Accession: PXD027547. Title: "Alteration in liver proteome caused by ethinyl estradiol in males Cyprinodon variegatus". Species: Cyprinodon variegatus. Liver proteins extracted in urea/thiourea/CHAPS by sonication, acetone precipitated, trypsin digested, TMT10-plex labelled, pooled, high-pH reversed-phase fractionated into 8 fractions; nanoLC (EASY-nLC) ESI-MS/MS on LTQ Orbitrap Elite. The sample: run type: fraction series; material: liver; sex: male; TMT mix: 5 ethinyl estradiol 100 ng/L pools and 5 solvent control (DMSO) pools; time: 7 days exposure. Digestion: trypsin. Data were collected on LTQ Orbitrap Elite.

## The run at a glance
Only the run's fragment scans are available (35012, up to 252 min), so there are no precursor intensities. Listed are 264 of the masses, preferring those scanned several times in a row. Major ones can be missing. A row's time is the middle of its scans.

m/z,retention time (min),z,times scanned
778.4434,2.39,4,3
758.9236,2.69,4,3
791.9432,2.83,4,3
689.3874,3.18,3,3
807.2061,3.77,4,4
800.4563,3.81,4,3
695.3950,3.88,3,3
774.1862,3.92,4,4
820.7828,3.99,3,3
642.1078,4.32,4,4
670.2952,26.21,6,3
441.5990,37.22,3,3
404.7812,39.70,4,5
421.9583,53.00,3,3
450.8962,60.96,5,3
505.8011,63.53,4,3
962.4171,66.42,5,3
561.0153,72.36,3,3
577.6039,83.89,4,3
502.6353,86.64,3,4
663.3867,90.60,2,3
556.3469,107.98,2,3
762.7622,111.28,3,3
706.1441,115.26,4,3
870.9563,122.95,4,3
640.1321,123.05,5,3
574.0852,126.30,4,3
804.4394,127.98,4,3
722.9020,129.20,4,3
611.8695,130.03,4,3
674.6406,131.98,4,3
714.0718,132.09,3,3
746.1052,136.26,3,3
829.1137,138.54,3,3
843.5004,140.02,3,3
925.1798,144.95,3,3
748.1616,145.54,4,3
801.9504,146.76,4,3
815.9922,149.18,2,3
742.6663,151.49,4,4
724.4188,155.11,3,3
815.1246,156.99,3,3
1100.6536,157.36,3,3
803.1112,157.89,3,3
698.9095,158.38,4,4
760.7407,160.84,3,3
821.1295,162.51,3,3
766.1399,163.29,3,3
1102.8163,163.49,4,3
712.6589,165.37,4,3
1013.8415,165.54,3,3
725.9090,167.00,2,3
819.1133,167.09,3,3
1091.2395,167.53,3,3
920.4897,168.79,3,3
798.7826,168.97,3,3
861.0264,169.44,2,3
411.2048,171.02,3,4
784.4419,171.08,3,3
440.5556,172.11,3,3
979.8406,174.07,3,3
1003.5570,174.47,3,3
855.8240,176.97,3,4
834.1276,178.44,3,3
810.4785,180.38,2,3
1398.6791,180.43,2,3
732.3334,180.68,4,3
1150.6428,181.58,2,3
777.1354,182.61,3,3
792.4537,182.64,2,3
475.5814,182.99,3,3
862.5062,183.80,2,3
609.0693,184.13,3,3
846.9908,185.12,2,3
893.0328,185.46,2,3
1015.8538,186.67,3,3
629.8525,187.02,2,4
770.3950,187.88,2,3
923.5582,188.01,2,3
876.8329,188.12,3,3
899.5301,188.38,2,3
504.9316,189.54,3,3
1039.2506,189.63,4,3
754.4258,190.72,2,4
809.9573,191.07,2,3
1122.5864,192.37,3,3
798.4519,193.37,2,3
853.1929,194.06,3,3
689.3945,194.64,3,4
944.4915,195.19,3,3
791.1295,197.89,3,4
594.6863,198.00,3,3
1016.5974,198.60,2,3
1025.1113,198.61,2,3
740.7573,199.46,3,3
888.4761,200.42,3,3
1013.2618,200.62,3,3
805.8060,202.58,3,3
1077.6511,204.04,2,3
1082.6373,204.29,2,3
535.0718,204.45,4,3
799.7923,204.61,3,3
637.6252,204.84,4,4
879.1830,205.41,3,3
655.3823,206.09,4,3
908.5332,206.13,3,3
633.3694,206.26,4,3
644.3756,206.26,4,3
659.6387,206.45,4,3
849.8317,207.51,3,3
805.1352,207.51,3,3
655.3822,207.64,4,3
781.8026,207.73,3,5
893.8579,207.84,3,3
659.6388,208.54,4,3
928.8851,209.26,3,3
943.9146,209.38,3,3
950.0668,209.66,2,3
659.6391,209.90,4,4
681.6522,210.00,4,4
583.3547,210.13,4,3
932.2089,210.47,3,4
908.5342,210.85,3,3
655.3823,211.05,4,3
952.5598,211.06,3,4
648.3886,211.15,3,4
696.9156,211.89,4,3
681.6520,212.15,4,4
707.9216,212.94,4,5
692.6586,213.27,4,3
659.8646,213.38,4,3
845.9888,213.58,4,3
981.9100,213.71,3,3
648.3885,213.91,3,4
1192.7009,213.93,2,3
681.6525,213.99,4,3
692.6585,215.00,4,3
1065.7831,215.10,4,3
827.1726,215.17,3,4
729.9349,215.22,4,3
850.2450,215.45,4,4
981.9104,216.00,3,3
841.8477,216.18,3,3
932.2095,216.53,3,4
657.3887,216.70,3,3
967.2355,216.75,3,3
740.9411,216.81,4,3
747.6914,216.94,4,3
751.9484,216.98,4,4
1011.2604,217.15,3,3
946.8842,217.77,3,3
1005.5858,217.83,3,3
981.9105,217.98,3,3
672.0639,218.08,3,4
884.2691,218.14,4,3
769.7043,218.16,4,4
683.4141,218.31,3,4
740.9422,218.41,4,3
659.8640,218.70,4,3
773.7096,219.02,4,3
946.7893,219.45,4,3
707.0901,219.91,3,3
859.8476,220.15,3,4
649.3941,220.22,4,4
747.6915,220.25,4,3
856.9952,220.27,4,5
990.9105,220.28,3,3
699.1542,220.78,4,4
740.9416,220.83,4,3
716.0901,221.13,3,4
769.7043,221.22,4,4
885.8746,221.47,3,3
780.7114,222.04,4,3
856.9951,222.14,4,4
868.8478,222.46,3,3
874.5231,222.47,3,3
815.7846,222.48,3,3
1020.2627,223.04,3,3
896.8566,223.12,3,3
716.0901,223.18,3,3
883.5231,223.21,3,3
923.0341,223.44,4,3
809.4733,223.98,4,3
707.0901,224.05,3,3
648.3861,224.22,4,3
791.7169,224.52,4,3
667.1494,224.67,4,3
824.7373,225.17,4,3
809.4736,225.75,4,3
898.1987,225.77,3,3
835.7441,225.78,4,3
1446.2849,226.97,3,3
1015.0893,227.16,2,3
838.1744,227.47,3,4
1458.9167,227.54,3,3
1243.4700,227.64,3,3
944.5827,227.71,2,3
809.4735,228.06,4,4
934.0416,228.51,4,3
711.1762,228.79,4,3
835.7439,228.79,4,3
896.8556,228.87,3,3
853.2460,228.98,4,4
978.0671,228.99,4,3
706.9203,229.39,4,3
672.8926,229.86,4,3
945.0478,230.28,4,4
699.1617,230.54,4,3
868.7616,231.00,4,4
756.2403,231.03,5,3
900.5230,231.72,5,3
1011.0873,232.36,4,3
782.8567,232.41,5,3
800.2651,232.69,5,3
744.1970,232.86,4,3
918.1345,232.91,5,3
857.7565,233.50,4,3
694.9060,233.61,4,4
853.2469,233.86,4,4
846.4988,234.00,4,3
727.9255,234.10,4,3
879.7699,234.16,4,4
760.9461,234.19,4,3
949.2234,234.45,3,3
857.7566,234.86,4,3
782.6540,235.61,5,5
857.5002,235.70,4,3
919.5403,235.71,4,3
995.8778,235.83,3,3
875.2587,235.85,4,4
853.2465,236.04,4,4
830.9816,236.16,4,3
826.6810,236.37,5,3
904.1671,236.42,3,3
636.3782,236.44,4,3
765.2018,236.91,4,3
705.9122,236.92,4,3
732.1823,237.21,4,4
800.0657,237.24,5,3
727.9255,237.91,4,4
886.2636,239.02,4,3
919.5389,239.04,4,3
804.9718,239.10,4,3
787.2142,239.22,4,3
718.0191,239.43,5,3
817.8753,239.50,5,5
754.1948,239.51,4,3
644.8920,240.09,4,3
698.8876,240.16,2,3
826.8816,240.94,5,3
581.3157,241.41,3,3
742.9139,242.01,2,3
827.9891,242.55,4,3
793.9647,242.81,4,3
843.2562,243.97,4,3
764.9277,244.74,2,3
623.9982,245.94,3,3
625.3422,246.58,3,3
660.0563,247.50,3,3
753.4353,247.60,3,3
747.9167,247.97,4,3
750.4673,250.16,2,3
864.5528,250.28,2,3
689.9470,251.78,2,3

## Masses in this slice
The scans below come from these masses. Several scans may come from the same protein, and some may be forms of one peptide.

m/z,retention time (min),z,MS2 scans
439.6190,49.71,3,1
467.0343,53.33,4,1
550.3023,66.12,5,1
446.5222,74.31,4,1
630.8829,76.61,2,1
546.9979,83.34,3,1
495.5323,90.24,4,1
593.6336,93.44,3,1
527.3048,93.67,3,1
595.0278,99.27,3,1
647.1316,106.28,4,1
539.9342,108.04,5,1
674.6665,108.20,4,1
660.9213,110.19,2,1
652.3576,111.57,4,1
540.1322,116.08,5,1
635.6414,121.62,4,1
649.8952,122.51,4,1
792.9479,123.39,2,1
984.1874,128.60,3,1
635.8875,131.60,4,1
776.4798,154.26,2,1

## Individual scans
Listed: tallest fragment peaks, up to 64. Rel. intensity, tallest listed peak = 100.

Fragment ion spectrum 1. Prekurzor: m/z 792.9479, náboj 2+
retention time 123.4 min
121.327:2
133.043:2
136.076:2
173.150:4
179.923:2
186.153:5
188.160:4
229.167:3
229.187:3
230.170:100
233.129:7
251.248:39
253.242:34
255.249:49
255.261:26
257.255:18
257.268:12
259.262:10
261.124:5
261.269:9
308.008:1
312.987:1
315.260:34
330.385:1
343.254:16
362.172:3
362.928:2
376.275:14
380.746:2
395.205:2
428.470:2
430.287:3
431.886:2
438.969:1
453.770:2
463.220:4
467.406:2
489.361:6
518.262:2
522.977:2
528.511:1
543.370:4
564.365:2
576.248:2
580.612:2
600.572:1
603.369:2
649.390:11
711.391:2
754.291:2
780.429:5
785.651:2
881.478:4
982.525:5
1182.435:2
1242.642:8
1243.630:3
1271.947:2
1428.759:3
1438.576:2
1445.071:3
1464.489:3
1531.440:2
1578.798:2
Matched peaks: y1 at 376.275 | y2 at 489.361 | y3 at 649.390 | y4 at 780.429 | y5 at 881.478 | y6 at 982.525 | y8 at 1242.642 | b1 at 343.254 | b3 at 603.369 | a1 at 315.260 | internal PYT at 362.172 | internal PYTT at 463.220 | internal PYTTMC[Carbamidomethyl] at 754.291 | imm C(cam) at 133.043 | imm Y at 136.076 | tag ion at 230.170
Top candidate: [TMT6plex]-IPYTTMC[Carbamidomethyl]IK[TMT6plex] - firm, 99%

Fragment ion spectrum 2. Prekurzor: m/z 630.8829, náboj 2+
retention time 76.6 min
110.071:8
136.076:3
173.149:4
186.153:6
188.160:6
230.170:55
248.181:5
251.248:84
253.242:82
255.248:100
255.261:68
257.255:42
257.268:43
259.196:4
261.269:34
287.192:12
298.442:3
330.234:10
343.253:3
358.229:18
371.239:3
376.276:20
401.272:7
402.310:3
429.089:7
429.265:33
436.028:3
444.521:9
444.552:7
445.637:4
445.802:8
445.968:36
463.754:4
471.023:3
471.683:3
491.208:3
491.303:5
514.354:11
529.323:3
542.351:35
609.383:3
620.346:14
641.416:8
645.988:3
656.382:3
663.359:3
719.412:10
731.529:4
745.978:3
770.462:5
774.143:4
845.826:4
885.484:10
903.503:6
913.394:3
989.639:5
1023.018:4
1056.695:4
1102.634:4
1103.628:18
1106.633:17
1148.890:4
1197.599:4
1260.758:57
Matched peaks: y1 at 376.276 | y2 at 491.303 | y3 at 620.346 | y4 at 719.412 | b1 at 287.192 | b2 at 358.229 | b3 at 429.265 | b4 at 542.351 | b5 at 641.416 | b6 at 770.462 | b7 at 885.484 | a1 at 259.196 | a2 at 330.234 | a3 at 401.272 | a4 at 514.354 | p at 1260.758 | tag ion at 230.170
Top candidate: [TMT6plex]-GAAIVEDK[TMT6plex] - firm, 99%

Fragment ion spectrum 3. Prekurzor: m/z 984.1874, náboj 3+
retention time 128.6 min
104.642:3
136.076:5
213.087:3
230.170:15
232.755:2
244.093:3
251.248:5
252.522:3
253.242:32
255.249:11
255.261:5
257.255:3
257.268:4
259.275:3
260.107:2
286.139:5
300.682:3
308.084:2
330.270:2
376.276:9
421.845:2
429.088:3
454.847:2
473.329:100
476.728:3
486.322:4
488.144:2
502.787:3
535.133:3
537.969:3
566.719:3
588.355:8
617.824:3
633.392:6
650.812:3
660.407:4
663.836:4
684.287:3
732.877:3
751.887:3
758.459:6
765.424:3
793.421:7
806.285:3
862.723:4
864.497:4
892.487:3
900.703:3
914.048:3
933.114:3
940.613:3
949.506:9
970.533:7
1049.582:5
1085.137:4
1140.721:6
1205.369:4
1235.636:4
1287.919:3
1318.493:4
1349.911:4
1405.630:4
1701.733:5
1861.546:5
Matched peaks: y1 at 376.276 | y2 at 473.329 | y3 at 588.355 | y5 at 758.459 | y7 at 970.533 | b4 at 633.392 | b5 at 793.421 | b6 at 892.487 | b7 at 949.506 | b10++ at 617.824 | b13-NH3++ at 751.887 | a5 at 765.424 | a6 at 864.497 | internal PD at 213.087 | internal DGA at 244.093 | internal C[Carbamidomethyl]V at 260.107 | internal VGE at 286.139 | internal GAK[TMT6plex] at 486.322 | imm Y at 136.076 | tag ion at 230.170
Top candidate: FGAK[TMT6plex]C[Carbamidomethyl]VGVGEIDGAIYNPDGIDPK[TMT6plex] - good, 90%

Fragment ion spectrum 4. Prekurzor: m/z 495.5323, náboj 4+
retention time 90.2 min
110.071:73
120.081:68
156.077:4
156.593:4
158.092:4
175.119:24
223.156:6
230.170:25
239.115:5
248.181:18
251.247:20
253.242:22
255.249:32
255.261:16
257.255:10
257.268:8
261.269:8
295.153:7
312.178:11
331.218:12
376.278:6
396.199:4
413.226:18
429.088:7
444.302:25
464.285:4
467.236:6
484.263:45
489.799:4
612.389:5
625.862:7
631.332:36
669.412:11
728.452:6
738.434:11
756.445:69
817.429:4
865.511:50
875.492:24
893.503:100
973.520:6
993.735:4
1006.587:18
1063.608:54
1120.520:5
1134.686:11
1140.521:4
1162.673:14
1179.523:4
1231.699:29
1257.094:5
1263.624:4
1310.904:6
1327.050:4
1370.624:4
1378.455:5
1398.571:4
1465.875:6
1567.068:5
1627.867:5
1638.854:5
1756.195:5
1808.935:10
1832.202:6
Matched peaks: y1 at 175.119 | y2 at 312.178 | y2++ at 156.593 | y3 at 413.226 | y4 at 484.263 | y5 at 631.332 | y7 at 817.429 | y9 at 973.520 | b1 at 331.218 | b2 at 444.302 | b4 at 612.389 | b5 at 669.412 | b6 at 756.445 | b7 at 893.503 | b8 at 1006.587 | b9 at 1063.608 | b10 at 1162.673 | y1-NH3 at 158.092 | y2-NH3 at 295.153 | y3-NH3 at 396.199 | y4-NH3 at 467.236 | b6-H2O at 738.434 | b7-H2O at 875.492 | b11-H2O at 1231.699 | a6 at 728.452 | a7 at 865.511 | a10 at 1134.686 | internal TH at 239.115 | imm H at 110.071 | imm F at 120.081 | tag ion at 230.170
Top candidate: [TMT6plex]-TLPAGSHIGVSVFATHR - firm, 99%

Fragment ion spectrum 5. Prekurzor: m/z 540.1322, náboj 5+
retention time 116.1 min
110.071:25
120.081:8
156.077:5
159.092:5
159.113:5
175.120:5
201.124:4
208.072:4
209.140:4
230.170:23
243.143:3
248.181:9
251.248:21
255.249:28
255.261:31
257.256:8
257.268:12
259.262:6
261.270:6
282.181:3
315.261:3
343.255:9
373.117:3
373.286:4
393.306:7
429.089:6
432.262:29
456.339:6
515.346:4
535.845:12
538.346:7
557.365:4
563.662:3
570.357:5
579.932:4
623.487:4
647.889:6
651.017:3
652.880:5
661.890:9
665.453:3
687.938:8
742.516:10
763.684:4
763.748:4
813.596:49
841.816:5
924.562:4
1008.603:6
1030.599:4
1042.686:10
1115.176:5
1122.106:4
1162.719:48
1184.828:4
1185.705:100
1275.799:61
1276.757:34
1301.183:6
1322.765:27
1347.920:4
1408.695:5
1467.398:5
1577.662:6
Matched peaks: y1 at 175.120 | y4 at 742.516 | y7++ at 538.346 | y8 at 1162.719 | y9 at 1275.799 | y10++ at 687.938 | b1 at 343.255 | b2 at 456.339 | b3 at 813.596 | b5++ at 535.845 | b6 at 1185.705 | b7 at 1322.765 | b7++ at 661.890 | y2-NH3 at 515.346 | b7-H2O++ at 652.880 | a1 at 315.261 | internal LS at 201.124 | internal PC[Carbamidomethyl]N[Deamidated] at 373.117 | imm H at 110.071 | imm F at 120.081 | tag ion at 230.170
Top candidate: [TMT6plex]-IIK[TMT6plex]PC[Carbamidomethyl]N[Deamidated]HVLSVSFPIK[TMT6plex]R - good, 90%

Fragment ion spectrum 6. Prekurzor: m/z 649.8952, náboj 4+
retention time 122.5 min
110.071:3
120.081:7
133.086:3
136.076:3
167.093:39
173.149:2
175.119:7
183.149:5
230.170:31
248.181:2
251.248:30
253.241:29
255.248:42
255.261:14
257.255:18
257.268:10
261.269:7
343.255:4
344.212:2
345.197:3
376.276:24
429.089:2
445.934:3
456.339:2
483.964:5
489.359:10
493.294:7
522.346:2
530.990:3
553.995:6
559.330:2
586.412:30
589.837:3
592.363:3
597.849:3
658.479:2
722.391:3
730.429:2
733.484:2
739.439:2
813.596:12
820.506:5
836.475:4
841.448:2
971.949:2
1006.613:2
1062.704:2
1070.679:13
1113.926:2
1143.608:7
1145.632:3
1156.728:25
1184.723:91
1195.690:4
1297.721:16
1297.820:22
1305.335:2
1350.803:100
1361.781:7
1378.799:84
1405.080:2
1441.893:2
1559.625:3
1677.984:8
Against scan 5, this peptide measures about 100.07 Da lighter. Shared peaks include scan 5's b1, b2 and b3.
Matched peaks: y1 at 376.276 | y2 at 489.359 | y3 at 586.412 | y4 at 733.484 | y5 at 820.506 | y7 at 1006.613 | b1 at 343.255 | b2 at 456.339 | b3 at 813.596 | b5 at 1070.679 | b6 at 1184.723 | b7 at 1378.799 | b8++ at 739.439 | b8+++ at 493.294 | b9+++ at 530.990 | b10 at 1677.984 | b7-NH3 at 1361.781 | b8-H2O++ at 730.429 | a6 at 1156.728 | a7 at 1350.803 | imm H at 110.071 | imm F at 120.081 | tag ion at 230.170
Top candidate: [TMT6plex]-IIK[TMT6plex]PC[Carbamidomethyl]NH[Carbamidomethyl]VLSVSFPIK[TMT6plex] - good, 90%

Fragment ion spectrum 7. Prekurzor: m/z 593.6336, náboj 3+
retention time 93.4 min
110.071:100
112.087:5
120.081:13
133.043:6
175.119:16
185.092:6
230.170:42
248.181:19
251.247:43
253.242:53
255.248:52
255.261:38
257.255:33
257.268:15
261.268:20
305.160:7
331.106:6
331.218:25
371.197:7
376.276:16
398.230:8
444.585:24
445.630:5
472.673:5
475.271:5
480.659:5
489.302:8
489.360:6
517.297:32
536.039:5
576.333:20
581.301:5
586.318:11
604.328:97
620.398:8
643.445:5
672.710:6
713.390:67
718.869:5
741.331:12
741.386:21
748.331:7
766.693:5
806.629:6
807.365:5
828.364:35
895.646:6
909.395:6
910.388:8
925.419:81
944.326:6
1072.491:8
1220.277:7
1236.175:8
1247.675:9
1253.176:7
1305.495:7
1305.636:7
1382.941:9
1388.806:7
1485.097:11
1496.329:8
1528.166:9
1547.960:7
Matched peaks: y1 at 175.119 | y5 at 581.301 | y6 at 741.331 | y7 at 828.364 | y8 at 925.419 | b1 at 331.218 | b2 at 517.297 | b3 at 604.328 | b4 at 741.386 | b4++ at 371.197 | y2-NH3 at 305.160 | b3-H2O at 586.318 | a2 at 489.302 | a3 at 576.333 | a4 at 713.390 | internal PS at 185.092 | imm H at 110.071 | imm R-NH3 at 112.087 | imm F at 120.081 | imm C(cam) at 133.043 | tag ion at 230.170
Top candidate: [TMT6plex]-TWSHLPSC[Carbamidomethyl]TSAFR - firm, 99%

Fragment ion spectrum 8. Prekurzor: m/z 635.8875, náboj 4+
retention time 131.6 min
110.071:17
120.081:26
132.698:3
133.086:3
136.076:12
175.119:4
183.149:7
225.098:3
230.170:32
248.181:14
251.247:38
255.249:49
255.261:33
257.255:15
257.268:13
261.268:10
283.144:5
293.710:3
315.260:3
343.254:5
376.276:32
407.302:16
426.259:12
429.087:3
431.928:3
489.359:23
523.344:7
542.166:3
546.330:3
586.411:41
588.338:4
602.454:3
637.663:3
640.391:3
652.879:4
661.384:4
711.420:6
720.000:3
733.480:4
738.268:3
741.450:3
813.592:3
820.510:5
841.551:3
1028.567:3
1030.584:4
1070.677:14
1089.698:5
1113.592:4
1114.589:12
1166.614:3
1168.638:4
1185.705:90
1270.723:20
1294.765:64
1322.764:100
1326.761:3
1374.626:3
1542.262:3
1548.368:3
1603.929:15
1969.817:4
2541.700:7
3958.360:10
Relative to scan 6, the neutral mass is about 56.03 Da lighter. The peaks in common include scan 6's b1, b3, b5, y1, y2, y3, y4 and y5. Moved by the same mass, divided by the ion's charge: scan 6's b7 to 1322.764, b8++ to 711.420.
Matched peaks: y1 at 376.276 | y2 at 489.359 | y3 at 586.411 | y3++ at 293.710 | y4 at 733.480 | y5 at 820.510 | b1 at 343.254 | b3 at 813.592 | b3++ at 407.302 | b5 at 1070.677 | b6 at 1185.705 | b7 at 1322.764 | b8++ at 711.420 | b7-H2O++ at 652.879 | b10-H2O at 1603.929 | a1 at 315.260 | a7 at 1294.765 | imm H at 110.071 | imm F at 120.081 | tag ion at 230.170
Top candidate: [TMT6plex]-IIK[TMT6plex]PC[Carbamidomethyl]N[Deamidated]HVLSVSFPIK[TMT6plex] - firm, 99%

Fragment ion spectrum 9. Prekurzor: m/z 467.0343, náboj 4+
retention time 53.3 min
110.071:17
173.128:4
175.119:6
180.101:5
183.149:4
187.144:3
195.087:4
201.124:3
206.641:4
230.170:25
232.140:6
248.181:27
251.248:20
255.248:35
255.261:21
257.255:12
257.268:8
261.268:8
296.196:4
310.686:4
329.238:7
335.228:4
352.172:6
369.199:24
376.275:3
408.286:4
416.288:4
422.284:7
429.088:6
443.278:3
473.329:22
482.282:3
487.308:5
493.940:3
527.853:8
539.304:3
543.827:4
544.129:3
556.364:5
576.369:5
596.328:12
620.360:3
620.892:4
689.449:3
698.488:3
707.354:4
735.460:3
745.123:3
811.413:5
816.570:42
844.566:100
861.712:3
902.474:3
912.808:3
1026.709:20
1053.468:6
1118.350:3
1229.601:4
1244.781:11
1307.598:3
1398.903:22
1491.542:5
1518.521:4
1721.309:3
Matched peaks: y1 at 175.119 | y2 at 232.140 | y3 at 369.199 | y4 at 482.282 | y5 at 539.304 | y6 at 596.328 | y8 at 811.413 | b1 at 329.238 | b3 at 487.308 | b4 at 844.566 | b6++ at 527.853 | y3-NH3 at 352.172 | y7-NH3 at 707.354 | a4 at 816.570 | imm H at 110.071 | tag ion at 230.170
Top candidate: [TMT6plex]-VTGK[TMT6plex]PISQGGIHGR - firm, 99%

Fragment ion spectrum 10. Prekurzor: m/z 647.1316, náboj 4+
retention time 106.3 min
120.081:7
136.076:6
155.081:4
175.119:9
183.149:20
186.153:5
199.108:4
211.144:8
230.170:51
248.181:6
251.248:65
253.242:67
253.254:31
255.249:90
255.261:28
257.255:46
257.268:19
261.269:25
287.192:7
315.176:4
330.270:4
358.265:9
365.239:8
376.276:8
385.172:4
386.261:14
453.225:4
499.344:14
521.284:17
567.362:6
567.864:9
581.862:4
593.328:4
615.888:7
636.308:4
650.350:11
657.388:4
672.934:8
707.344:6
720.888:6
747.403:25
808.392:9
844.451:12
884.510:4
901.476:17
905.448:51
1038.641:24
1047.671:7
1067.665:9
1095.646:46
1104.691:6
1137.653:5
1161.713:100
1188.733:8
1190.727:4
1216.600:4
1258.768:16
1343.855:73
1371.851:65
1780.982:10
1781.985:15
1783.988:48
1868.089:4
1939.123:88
Matched peaks: y1 at 175.119 | y4 at 521.284 | y5 at 636.308 | y6 at 707.344 | y7 at 808.392 | y8 at 905.448 | y8++ at 453.225 | b5 at 1047.671 | b6 at 1104.691 | b7 at 1161.713 | b8 at 1258.768 | b9 at 1371.851 | a1 at 330.270 | a9 at 1343.855 | internal PTAD at 385.172 | imm F at 120.081 | tag ion at 230.170
Top candidate: K[TMT6plex]FGK[TMT6plex]QGGPIPIVPTADFQAR - firm, 98%

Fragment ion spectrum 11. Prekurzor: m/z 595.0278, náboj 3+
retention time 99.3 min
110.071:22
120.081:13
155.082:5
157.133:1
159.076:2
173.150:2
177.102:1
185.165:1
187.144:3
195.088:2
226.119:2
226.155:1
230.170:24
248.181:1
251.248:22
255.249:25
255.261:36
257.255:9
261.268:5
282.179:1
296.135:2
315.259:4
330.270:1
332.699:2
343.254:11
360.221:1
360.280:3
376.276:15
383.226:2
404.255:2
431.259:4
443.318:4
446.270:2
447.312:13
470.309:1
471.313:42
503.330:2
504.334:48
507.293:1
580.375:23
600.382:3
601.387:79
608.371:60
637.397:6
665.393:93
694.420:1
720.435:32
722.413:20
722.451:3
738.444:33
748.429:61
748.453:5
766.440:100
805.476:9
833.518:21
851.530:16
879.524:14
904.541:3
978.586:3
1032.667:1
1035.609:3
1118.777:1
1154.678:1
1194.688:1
Matched peaks: y1 at 376.276 | y2 at 447.312 | y3 at 504.334 | y4 at 601.387 | y5 at 748.453 | y6 at 805.476 | y7 at 904.541 | b1 at 343.254 | b2 at 471.313 | b3 at 608.371 | b4 at 665.393 | b5 at 766.440 | b6 at 879.524 | b7 at 978.586 | b8 at 1035.609 | b5-H2O at 748.429 | b6-H2O++ at 431.259 | a1 at 315.259 | a2 at 443.318 | a3 at 580.375 | a4 at 637.397 | a5 at 738.444 | a6 at 851.530 | internal PG at 155.082 | internal GT at 159.076 | internal HG at 195.088 | internal PGA at 226.119 | internal HGT at 296.135 | imm H at 110.071 | imm F at 120.081 | tag ion at 230.170
Top candidate: [TMT6plex]-LQHGTIVGFPGAK[TMT6plex] - firm, 99%

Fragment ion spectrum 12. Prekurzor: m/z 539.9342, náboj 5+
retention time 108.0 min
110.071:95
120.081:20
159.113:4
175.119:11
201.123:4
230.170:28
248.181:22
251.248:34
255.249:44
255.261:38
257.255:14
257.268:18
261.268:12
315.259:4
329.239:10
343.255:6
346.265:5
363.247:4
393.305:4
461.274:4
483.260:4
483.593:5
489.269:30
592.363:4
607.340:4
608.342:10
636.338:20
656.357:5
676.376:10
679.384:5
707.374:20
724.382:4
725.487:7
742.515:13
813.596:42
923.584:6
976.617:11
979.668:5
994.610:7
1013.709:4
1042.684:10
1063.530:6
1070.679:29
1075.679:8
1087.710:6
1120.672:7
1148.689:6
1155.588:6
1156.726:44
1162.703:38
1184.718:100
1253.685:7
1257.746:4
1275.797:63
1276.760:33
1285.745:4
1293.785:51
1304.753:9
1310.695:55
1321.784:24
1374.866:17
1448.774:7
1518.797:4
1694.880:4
Compared with scan 5, this peptide measures about 0.99 Da lighter. Shared peaks include that scan's b1, b3, y1, y4, y8 and y9. Shifted by that mass: scan 5's b6 to 1184.718, b7 to 1321.784.
Matched peaks: y1 at 175.119 | y4 at 742.515 | y6 at 976.617 | y7 at 1075.679 | y8 at 1162.703 | y9 at 1275.797 | y10 at 1374.866 | b1 at 343.255 | b3 at 813.596 | b5 at 1070.679 | b6 at 1184.718 | b7 at 1321.784 | y4-NH3 at 725.487 | y4-NH3++ at 363.247 | b7-NH3 at 1304.753 | a1 at 315.259 | a5 at 1042.684 | a6 at 1156.726 | a7 at 1293.785 | internal LS at 201.123 | imm H at 110.071 | imm F at 120.081 | tag ion at 230.170
Top candidate: [TMT6plex]-IIK[TMT6plex]PC[Carbamidomethyl]NHVLSVSFPIK[TMT6plex]R - firm, 99%

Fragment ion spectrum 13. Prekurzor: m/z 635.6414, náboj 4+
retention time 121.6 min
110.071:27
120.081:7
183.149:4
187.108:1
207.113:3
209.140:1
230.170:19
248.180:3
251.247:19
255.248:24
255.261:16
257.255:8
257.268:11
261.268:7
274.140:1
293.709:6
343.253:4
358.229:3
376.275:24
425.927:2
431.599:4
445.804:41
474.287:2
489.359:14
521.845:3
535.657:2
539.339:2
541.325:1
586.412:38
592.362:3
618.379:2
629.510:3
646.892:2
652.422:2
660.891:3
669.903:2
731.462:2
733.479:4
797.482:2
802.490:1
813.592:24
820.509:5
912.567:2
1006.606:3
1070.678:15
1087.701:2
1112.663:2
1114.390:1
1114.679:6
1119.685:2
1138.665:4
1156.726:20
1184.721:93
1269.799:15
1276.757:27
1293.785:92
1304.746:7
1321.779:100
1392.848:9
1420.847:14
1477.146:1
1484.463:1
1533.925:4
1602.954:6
Compared with scan 6, this peptide measures about 57.02 Da lighter. The peaks in common include scan 6's b5, b6, y1, y2, y3, y4, y5 and y7. Moved by the same mass, divided by the ion's charge: that scan's b7 to 1321.779, b8+++ to 474.287.
Matched peaks: y1 at 376.275 | y2 at 489.359 | y3 at 586.412 | y3++ at 293.709 | y4 at 733.479 | y5 at 820.509 | y7 at 1006.606 | y8 at 1119.685 | b1 at 343.253 | b3 at 813.592 | b5 at 1070.678 | b6 at 1184.721 | b7 at 1321.779 | b8 at 1420.847 | b8+++ at 474.287 | b9 at 1533.925 | y10-NH3++ at 669.903 | b7-NH3 at 1304.746 | b10-H2O at 1602.954 | a6 at 1156.726 | a7 at 1293.785 | a8 at 1392.848 | internal SV at 187.108 | internal SVS at 274.140 | imm H at 110.071 | imm F at 120.081 | tag ion at 230.170
Top candidate: [TMT6plex]-IIK[TMT6plex]PC[Carbamidomethyl]NHVLSVSFPIK[TMT6plex] - firm, 99%

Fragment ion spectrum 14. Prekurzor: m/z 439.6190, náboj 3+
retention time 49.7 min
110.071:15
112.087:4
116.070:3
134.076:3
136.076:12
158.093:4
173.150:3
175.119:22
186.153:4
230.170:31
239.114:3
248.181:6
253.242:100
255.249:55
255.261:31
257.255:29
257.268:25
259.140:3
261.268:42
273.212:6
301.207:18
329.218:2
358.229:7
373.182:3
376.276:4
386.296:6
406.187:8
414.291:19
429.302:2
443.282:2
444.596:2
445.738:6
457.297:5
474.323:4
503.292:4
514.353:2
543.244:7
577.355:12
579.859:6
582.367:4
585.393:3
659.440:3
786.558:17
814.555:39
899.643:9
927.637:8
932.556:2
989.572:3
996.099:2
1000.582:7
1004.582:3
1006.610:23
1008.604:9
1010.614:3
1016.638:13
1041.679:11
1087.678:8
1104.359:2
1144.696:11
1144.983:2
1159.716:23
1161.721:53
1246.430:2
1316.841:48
Matched peaks: y1 at 175.119 | y4 at 503.292 | y7 at 1016.638 | b1 at 301.207 | b2 at 358.229 | b3 at 457.297 | b4 at 814.555 | b5 at 927.637 | b6 at 1041.679 | y1-NH3 at 158.093 | y2-NH3 at 259.140 | y3-NH3 at 373.182 | a1 at 273.212 | a3 at 429.302 | a4 at 786.558 | a5 at 899.643 | p at 1316.841 | imm R-NH3 at 112.087 | tag ion at 230.170
Top candidate: [TMT6plex]-AGVK[TMT6plex]INTR - firm, 99%

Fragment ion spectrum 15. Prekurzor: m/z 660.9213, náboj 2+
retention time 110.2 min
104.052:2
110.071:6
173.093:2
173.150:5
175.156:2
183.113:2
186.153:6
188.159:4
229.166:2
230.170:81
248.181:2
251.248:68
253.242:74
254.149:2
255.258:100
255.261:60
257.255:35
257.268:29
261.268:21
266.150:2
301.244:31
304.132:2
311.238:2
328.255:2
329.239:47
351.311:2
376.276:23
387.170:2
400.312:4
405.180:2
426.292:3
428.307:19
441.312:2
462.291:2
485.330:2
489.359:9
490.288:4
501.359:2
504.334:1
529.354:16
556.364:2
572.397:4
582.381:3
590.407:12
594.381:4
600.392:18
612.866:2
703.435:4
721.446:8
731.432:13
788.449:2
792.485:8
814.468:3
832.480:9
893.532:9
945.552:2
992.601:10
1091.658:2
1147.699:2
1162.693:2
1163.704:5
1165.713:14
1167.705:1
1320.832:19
Matched peaks: y1 at 376.276 | y2 at 489.359 | y3 at 590.407 | y4 at 721.446 | y5 at 792.485 | y6 at 893.532 | y7 at 992.601 | b1 at 329.239 | b2 at 428.307 | b3 at 529.354 | b4 at 600.392 | b5 at 731.432 | b6 at 832.480 | y3-H2O at 572.397 | y4-H2O at 703.435 | b4-H2O at 582.381 | b6-H2O at 814.468 | a1 at 301.244 | a2 at 400.312 | a3 at 501.359 | p at 1320.832 | internal TAM at 304.132 | internal TAMT at 405.180 | imm M at 104.052 | tag ion at 230.170
Top candidate: [TMT6plex]-VVTAMTLK[TMT6plex] - firm, 99%

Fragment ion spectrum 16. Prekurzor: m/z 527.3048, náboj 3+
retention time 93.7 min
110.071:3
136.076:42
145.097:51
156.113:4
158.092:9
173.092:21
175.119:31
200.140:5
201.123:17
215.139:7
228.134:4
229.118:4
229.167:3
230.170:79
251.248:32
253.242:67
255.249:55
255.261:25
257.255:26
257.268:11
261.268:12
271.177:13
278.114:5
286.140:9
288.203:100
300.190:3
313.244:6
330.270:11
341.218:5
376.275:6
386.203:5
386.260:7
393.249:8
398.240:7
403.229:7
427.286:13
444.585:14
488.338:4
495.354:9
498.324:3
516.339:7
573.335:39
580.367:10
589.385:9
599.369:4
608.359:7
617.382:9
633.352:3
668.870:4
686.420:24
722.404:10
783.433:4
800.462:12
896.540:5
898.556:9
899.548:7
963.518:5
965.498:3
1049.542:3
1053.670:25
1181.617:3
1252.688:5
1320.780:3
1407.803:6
Matched peaks: y1 at 175.119 | y2 at 288.203 | y3 at 403.229 | y5 at 573.335 | y6 at 686.420 | y7 at 800.462 | y8 at 963.518 | y9 at 1320.780 | y10 at 1407.803 | b2 at 173.092 | b4 at 617.382 | y1-NH3 at 158.092 | y2-NH3 at 271.177 | y3-NH3 at 386.203 | y7-NH3 at 783.433 | b4-H2O at 599.369 | b4-H2O++ at 300.190 | a2 at 145.097 | a4 at 589.385 | internal NL-CO at 200.140 | internal LD-CO at 201.123 | internal NL at 228.134 | internal LD at 229.118 | internal YN at 278.114 | internal GLD at 286.140 | internal NLGL at 398.240 | internal SK[TMT6plex]Y at 608.359 | internal SK[TMT6plex]YN at 722.404 | imm Y at 136.076 | tag ion at 230.170
Top candidate: TASK[TMT6plex]YNLGLDLR - firm, 99%

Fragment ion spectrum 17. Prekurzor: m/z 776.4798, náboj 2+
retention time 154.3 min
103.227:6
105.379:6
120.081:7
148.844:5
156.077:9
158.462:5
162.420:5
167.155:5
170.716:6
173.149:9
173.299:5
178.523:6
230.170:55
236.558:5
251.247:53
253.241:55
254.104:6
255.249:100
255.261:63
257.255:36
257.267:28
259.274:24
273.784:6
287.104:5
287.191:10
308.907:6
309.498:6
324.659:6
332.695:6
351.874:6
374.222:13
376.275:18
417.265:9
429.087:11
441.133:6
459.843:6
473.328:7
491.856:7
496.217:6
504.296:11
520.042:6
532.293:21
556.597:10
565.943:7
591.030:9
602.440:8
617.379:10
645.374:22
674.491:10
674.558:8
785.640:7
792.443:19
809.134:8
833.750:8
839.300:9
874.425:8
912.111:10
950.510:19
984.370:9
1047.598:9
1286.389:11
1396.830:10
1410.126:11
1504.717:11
Matched peaks: y1 at 376.275 | y3 at 602.440 | b1 at 287.191 | b2 at 374.222 | b4 at 532.293 | b5 at 645.374 | b6 at 792.443 | b8 at 950.510 | a3 at 417.265 | a4 at 504.296 | a5 at 617.379 | imm F at 120.081 | tag ion at 230.170
Top candidate: [TMT6plex]-GSASLFSALLK[TMT6plex] - firm, 99%

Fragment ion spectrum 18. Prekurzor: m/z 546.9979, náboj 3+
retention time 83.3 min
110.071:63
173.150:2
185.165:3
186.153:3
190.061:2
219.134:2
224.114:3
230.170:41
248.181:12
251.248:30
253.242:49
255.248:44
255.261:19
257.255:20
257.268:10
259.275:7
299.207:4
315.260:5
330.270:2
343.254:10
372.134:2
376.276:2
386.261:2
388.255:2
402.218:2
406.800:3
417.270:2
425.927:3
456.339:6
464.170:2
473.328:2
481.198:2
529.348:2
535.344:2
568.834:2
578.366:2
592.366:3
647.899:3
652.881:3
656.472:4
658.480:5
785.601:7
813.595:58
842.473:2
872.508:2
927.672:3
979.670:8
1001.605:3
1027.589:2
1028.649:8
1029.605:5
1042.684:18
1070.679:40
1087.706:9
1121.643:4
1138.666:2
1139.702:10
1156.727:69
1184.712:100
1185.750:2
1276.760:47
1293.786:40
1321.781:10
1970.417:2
Against scan 13, the neutral mass is about 900.56 Da lighter. The peaks in common include that scan's b1, b3, b5, b6 and b7.
Matched peaks: y2 at 219.134 | b1 at 343.254 | b2 at 456.339 | b3 at 813.595 | b5 at 1070.679 | b6 at 1184.712 | b7 at 1321.781 | b7-NH3++ at 652.881 | a1 at 315.260 | a3 at 785.601 | a5 at 1042.684 | a6 at 1156.727 | a7 at 1293.786 | internal PC[Carbamidomethyl]N at 372.134 | imm H at 110.071 | tag ion at 230.170
Top candidate: [TMT6plex]-IIK[TMT6plex]PC[Carbamidomethyl]NHVLS - firm, 98%

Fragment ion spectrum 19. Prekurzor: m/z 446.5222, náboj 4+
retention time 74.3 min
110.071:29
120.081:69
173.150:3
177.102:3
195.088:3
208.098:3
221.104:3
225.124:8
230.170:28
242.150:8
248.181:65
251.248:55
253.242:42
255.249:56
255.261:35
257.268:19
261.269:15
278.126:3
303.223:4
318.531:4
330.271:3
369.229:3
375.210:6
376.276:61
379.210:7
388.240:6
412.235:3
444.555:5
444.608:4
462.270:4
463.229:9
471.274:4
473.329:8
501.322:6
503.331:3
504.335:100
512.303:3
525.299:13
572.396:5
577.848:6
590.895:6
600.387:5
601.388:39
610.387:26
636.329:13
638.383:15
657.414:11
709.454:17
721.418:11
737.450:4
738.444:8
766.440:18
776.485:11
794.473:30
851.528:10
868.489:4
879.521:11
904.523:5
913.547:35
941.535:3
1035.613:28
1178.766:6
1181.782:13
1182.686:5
The same neutral mass as scan 11, in a different charge state, but 25 min earlier. Shared peaks include that scan's b5, b6, b8, y1, y3 and y4.
Matched peaks: y1 at 376.276 | y3 at 504.335 | y4 at 601.388 | b5 at 766.440 | b6 at 879.521 | b8 at 1035.613 | b9 at 1182.686 | b5-NH3++ at 375.210 | a5 at 738.444 | a6 at 851.528 | imm H at 110.071 | imm F at 120.081 | tag ion at 230.170
Top candidate: [TMT6plex]-LQHGTIVGFPGAK[TMT6plex] - firm, 99%

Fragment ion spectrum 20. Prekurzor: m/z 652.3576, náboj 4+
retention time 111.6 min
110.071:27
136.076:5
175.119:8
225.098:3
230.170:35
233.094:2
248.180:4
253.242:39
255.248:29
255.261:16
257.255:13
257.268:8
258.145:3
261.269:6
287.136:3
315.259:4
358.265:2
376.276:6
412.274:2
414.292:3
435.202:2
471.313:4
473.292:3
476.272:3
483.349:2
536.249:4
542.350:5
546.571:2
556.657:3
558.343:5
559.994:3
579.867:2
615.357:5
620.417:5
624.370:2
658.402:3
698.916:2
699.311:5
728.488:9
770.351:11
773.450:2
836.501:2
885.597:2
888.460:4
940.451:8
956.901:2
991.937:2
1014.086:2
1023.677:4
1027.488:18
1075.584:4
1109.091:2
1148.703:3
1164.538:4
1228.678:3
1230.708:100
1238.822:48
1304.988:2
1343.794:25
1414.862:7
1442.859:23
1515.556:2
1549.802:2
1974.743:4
Matched peaks: y1 at 175.119 | y3 at 435.202 | y4 at 536.249 | y5 at 699.311 | y6 at 770.351 | y8 at 940.451 | y9 at 1027.488 | y10 at 1164.538 | b2 at 414.292 | b3 at 471.313 | b4 at 542.350 | b7++ at 558.343 | b8 at 1230.708 | b9 at 1343.794 | b10 at 1442.859 | y2-NH3 at 287.136 | a1 at 315.259 | a10 at 1414.862 | internal HS at 225.098 | internal TM at 233.094 | internal SGL at 258.145 | internal K[TMT6plex]D at 473.292 | imm H at 110.071 | imm Y at 136.076 | tag ion at 230.170
Top candidate: [TMT6plex]-IAGASEK[TMT6plex]DIVHSGLAYTMER - firm, 99%

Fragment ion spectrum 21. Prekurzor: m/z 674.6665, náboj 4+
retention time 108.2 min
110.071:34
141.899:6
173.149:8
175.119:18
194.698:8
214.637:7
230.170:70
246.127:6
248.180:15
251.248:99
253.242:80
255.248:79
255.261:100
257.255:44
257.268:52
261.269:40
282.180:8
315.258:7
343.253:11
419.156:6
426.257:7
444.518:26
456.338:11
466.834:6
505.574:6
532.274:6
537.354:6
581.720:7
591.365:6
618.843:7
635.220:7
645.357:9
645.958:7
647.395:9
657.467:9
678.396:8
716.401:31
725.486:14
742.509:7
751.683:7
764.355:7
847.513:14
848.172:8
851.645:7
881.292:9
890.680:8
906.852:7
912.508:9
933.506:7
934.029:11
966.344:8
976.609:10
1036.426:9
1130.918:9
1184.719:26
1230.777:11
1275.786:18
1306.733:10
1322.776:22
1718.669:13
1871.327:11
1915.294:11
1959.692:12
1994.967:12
The same neutral mass as scan 12, at another charge and at about the same time. Recurring here: scan 12's b1, b6, y1, y4, y6 and y9.
Matched peaks: y1 at 175.119 | y4 at 742.509 | y4+++ at 248.180 | y6 at 976.609 | y9 at 1275.786 | b1 at 343.253 | b2 at 456.338 | b6 at 1184.719 | y4-NH3 at 725.486 | y14-NH3++ at 933.506 | a1 at 315.258 | imm H at 110.071 | tag ion at 230.170
Top candidate: [TMT6plex]-IIK[TMT6plex]PC[Carbamidomethyl]NHVLSVSFPIK[TMT6plex]R - good, 90%

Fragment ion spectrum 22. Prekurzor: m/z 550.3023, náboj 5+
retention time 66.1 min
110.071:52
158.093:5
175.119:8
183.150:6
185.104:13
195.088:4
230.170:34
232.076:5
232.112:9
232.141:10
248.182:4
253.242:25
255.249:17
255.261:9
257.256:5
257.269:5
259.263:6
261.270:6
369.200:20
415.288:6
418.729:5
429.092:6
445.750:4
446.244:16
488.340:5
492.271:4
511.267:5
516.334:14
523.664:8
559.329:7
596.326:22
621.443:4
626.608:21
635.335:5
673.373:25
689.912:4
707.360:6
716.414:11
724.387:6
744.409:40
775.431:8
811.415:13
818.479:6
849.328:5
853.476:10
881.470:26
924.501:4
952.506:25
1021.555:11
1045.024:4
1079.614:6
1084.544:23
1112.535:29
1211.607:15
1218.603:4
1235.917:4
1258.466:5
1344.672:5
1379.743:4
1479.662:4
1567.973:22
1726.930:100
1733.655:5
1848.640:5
Against scan 9, this peptide measures about 882.37 Da heavier. Recurring here: that scan's y1, y2, y3, y6 and y8. Moved by the same mass: that scan's b1 to 1211.607 (b9 here), b4 to 1726.930 (b12 here).
Matched peaks: y1 at 175.119 | y2 at 232.141 | y3 at 369.200 | y3++ at 185.104 | y6 at 596.326 | y7 at 724.387 | y8 at 811.415 | y9 at 924.501 | y10 at 1021.555 | y11++ at 689.912 | y14++ at 818.479 | b2 at 446.244 | b3 at 559.329 | b4 at 673.373 | b5 at 744.409 | b6 at 881.470 | b7 at 952.506 | b8 at 1112.535 | b9 at 1211.607 | b12 at 1726.930 | y1-NH3 at 158.093 | y7-NH3 at 707.360 | a5 at 716.414 | a6 at 853.476 | a8 at 1084.544 | internal HG at 195.088 | internal AC[Carbamidomethyl] at 232.076 | internal GK[TMT6plex] at 415.288 | internal TGK[TMT6plex] at 516.334 | imm H at 110.071 | tag ion at 230.170
Top candidate: [TMT6plex]-TDINAHAC[Carbamidomethyl]VTGK[TMT6plex]PISQGGIHGR - firm, 99%

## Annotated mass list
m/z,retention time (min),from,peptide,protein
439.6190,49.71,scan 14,[TMT6plex]-AGVK[TMT6plex]INTR,Glutamate dehydrogenase (A0A3Q2DEG7)
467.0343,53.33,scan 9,[TMT6plex]-VTGK[TMT6plex]PISQGGIHGR,Glutamate dehydrogenase (A0A3Q2DEG7)
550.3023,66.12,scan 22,[TMT6plex]-TDINAHAC[Carbamidomethyl]VTGK[TMT6plex]PISQGGIHGR,Glutamate dehydrogenase (A0A3Q2DEG7)
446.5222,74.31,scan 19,[TMT6plex]-LQHGTIVGFPGAK[TMT6plex],Glutamate dehydrogenase (A0A3Q2DEG7)
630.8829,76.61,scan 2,[TMT6plex]-GAAIVEDK[TMT6plex],Glutamate dehydrogenase (A0A3Q2DEG7)
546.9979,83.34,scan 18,[TMT6plex]-IIK[TMT6plex]PC[Carbamidomethyl]NHVLS,Glutamate dehydrogenase (A0A3Q2DEG7)
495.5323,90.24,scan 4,[TMT6plex]-TLPAGSHIGVSVFATHR,aromatase (A0A3Q2D765)
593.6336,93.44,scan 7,[TMT6plex]-TWSHLPSC[Carbamidomethyl]TSAFR,Hemopexin (A0A3Q2CMJ7)
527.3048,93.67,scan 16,TASK[TMT6plex]YNLGLDLR,Glutamate dehydrogenase (A0A3Q2DEG7)
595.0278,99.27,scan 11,[TMT6plex]-LQHGTIVGFPGAK[TMT6plex],Glutamate dehydrogenase (A0A3Q2DEG7)
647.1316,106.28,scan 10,K[TMT6plex]FGK[TMT6plex]QGGPIPIVPTADFQAR,Glutamate dehydrogenase (A0A3Q2DEG7)
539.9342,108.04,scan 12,[TMT6plex]-IIK[TMT6plex]PC[Carbamidomethyl]NHVLSVSFPIK[TMT6plex]R,Glutamate dehydrogenase (A0A3Q2DEG7)
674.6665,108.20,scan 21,[TMT6plex]-IIK[TMT6plex]PC[Carbamidomethyl]NHVLSVSFPIK[TMT6plex]R,Glutamate dehydrogenase (A0A3Q2DEG7)
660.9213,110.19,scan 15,[TMT6plex]-VVTAMTLK[TMT6plex],aromatase (A0A3Q2D765)
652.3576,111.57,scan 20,[TMT6plex]-IAGASEK[TMT6plex]DIVHSGLAYTMER,Glutamate dehydrogenase (A0A3Q2DEG7)
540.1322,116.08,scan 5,[TMT6plex]-IIK[TMT6plex]PC[Carbamidomethyl]N[Deamidated]HVLSVSFPIK[TMT6plex]R,Glutamate dehydrogenase (A0A3Q2DEG7)
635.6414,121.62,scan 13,[TMT6plex]-IIK[TMT6plex]PC[Carbamidomethyl]NHVLSVSFPIK[TMT6plex],Glutamate dehydrogenase (A0A3Q2DEG7)
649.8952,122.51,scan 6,[TMT6plex]-IIK[TMT6plex]PC[Carbamidomethyl]NH[Carbamidomethyl]VLSVSFPIK[TMT6plex],Glutamate dehydrogenase (A0A3Q2DEG7)
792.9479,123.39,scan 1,[TMT6plex]-IPYTTMC[Carbamidomethyl]IK[TMT6plex],aromatase (A0A3Q2D765)
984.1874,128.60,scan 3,FGAK[TMT6plex]C[Carbamidomethyl]VGVGEIDGAIYNPDGIDPK[TMT6plex],Glutamate dehydrogenase (A0A3Q2DEG7)
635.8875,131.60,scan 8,[TMT6plex]-IIK[TMT6plex]PC[Carbamidomethyl]N[Deamidated]HVLSVSFPIK[TMT6plex],Glutamate dehydrogenase (A0A3Q2DEG7)
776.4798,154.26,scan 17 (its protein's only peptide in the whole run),[TMT6plex]-GSASLFSALLK[TMT6plex],DNA helicase (A0A3Q2DM14) (rests on one peptide)

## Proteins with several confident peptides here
- Scans 1, 4 and 15: 3 peptides of aromatase (A0A3Q2D765). These scans cover residues 369-377, 404-420 and 471-478 of its 515 residues.
- Scans 2, 3, 5, 6, 8, 9, 10, 11, 12, 13, 14, 16, 18, 19, 20, 21 and 22: 12 peptides of Glutamate dehydrogenase (A0A3Q2DEG7). These scans cover residues 61-68, 92-108, 141-148, 200-221, 276-299, 306-318, 430-469 and 477-488 of its 511 residues.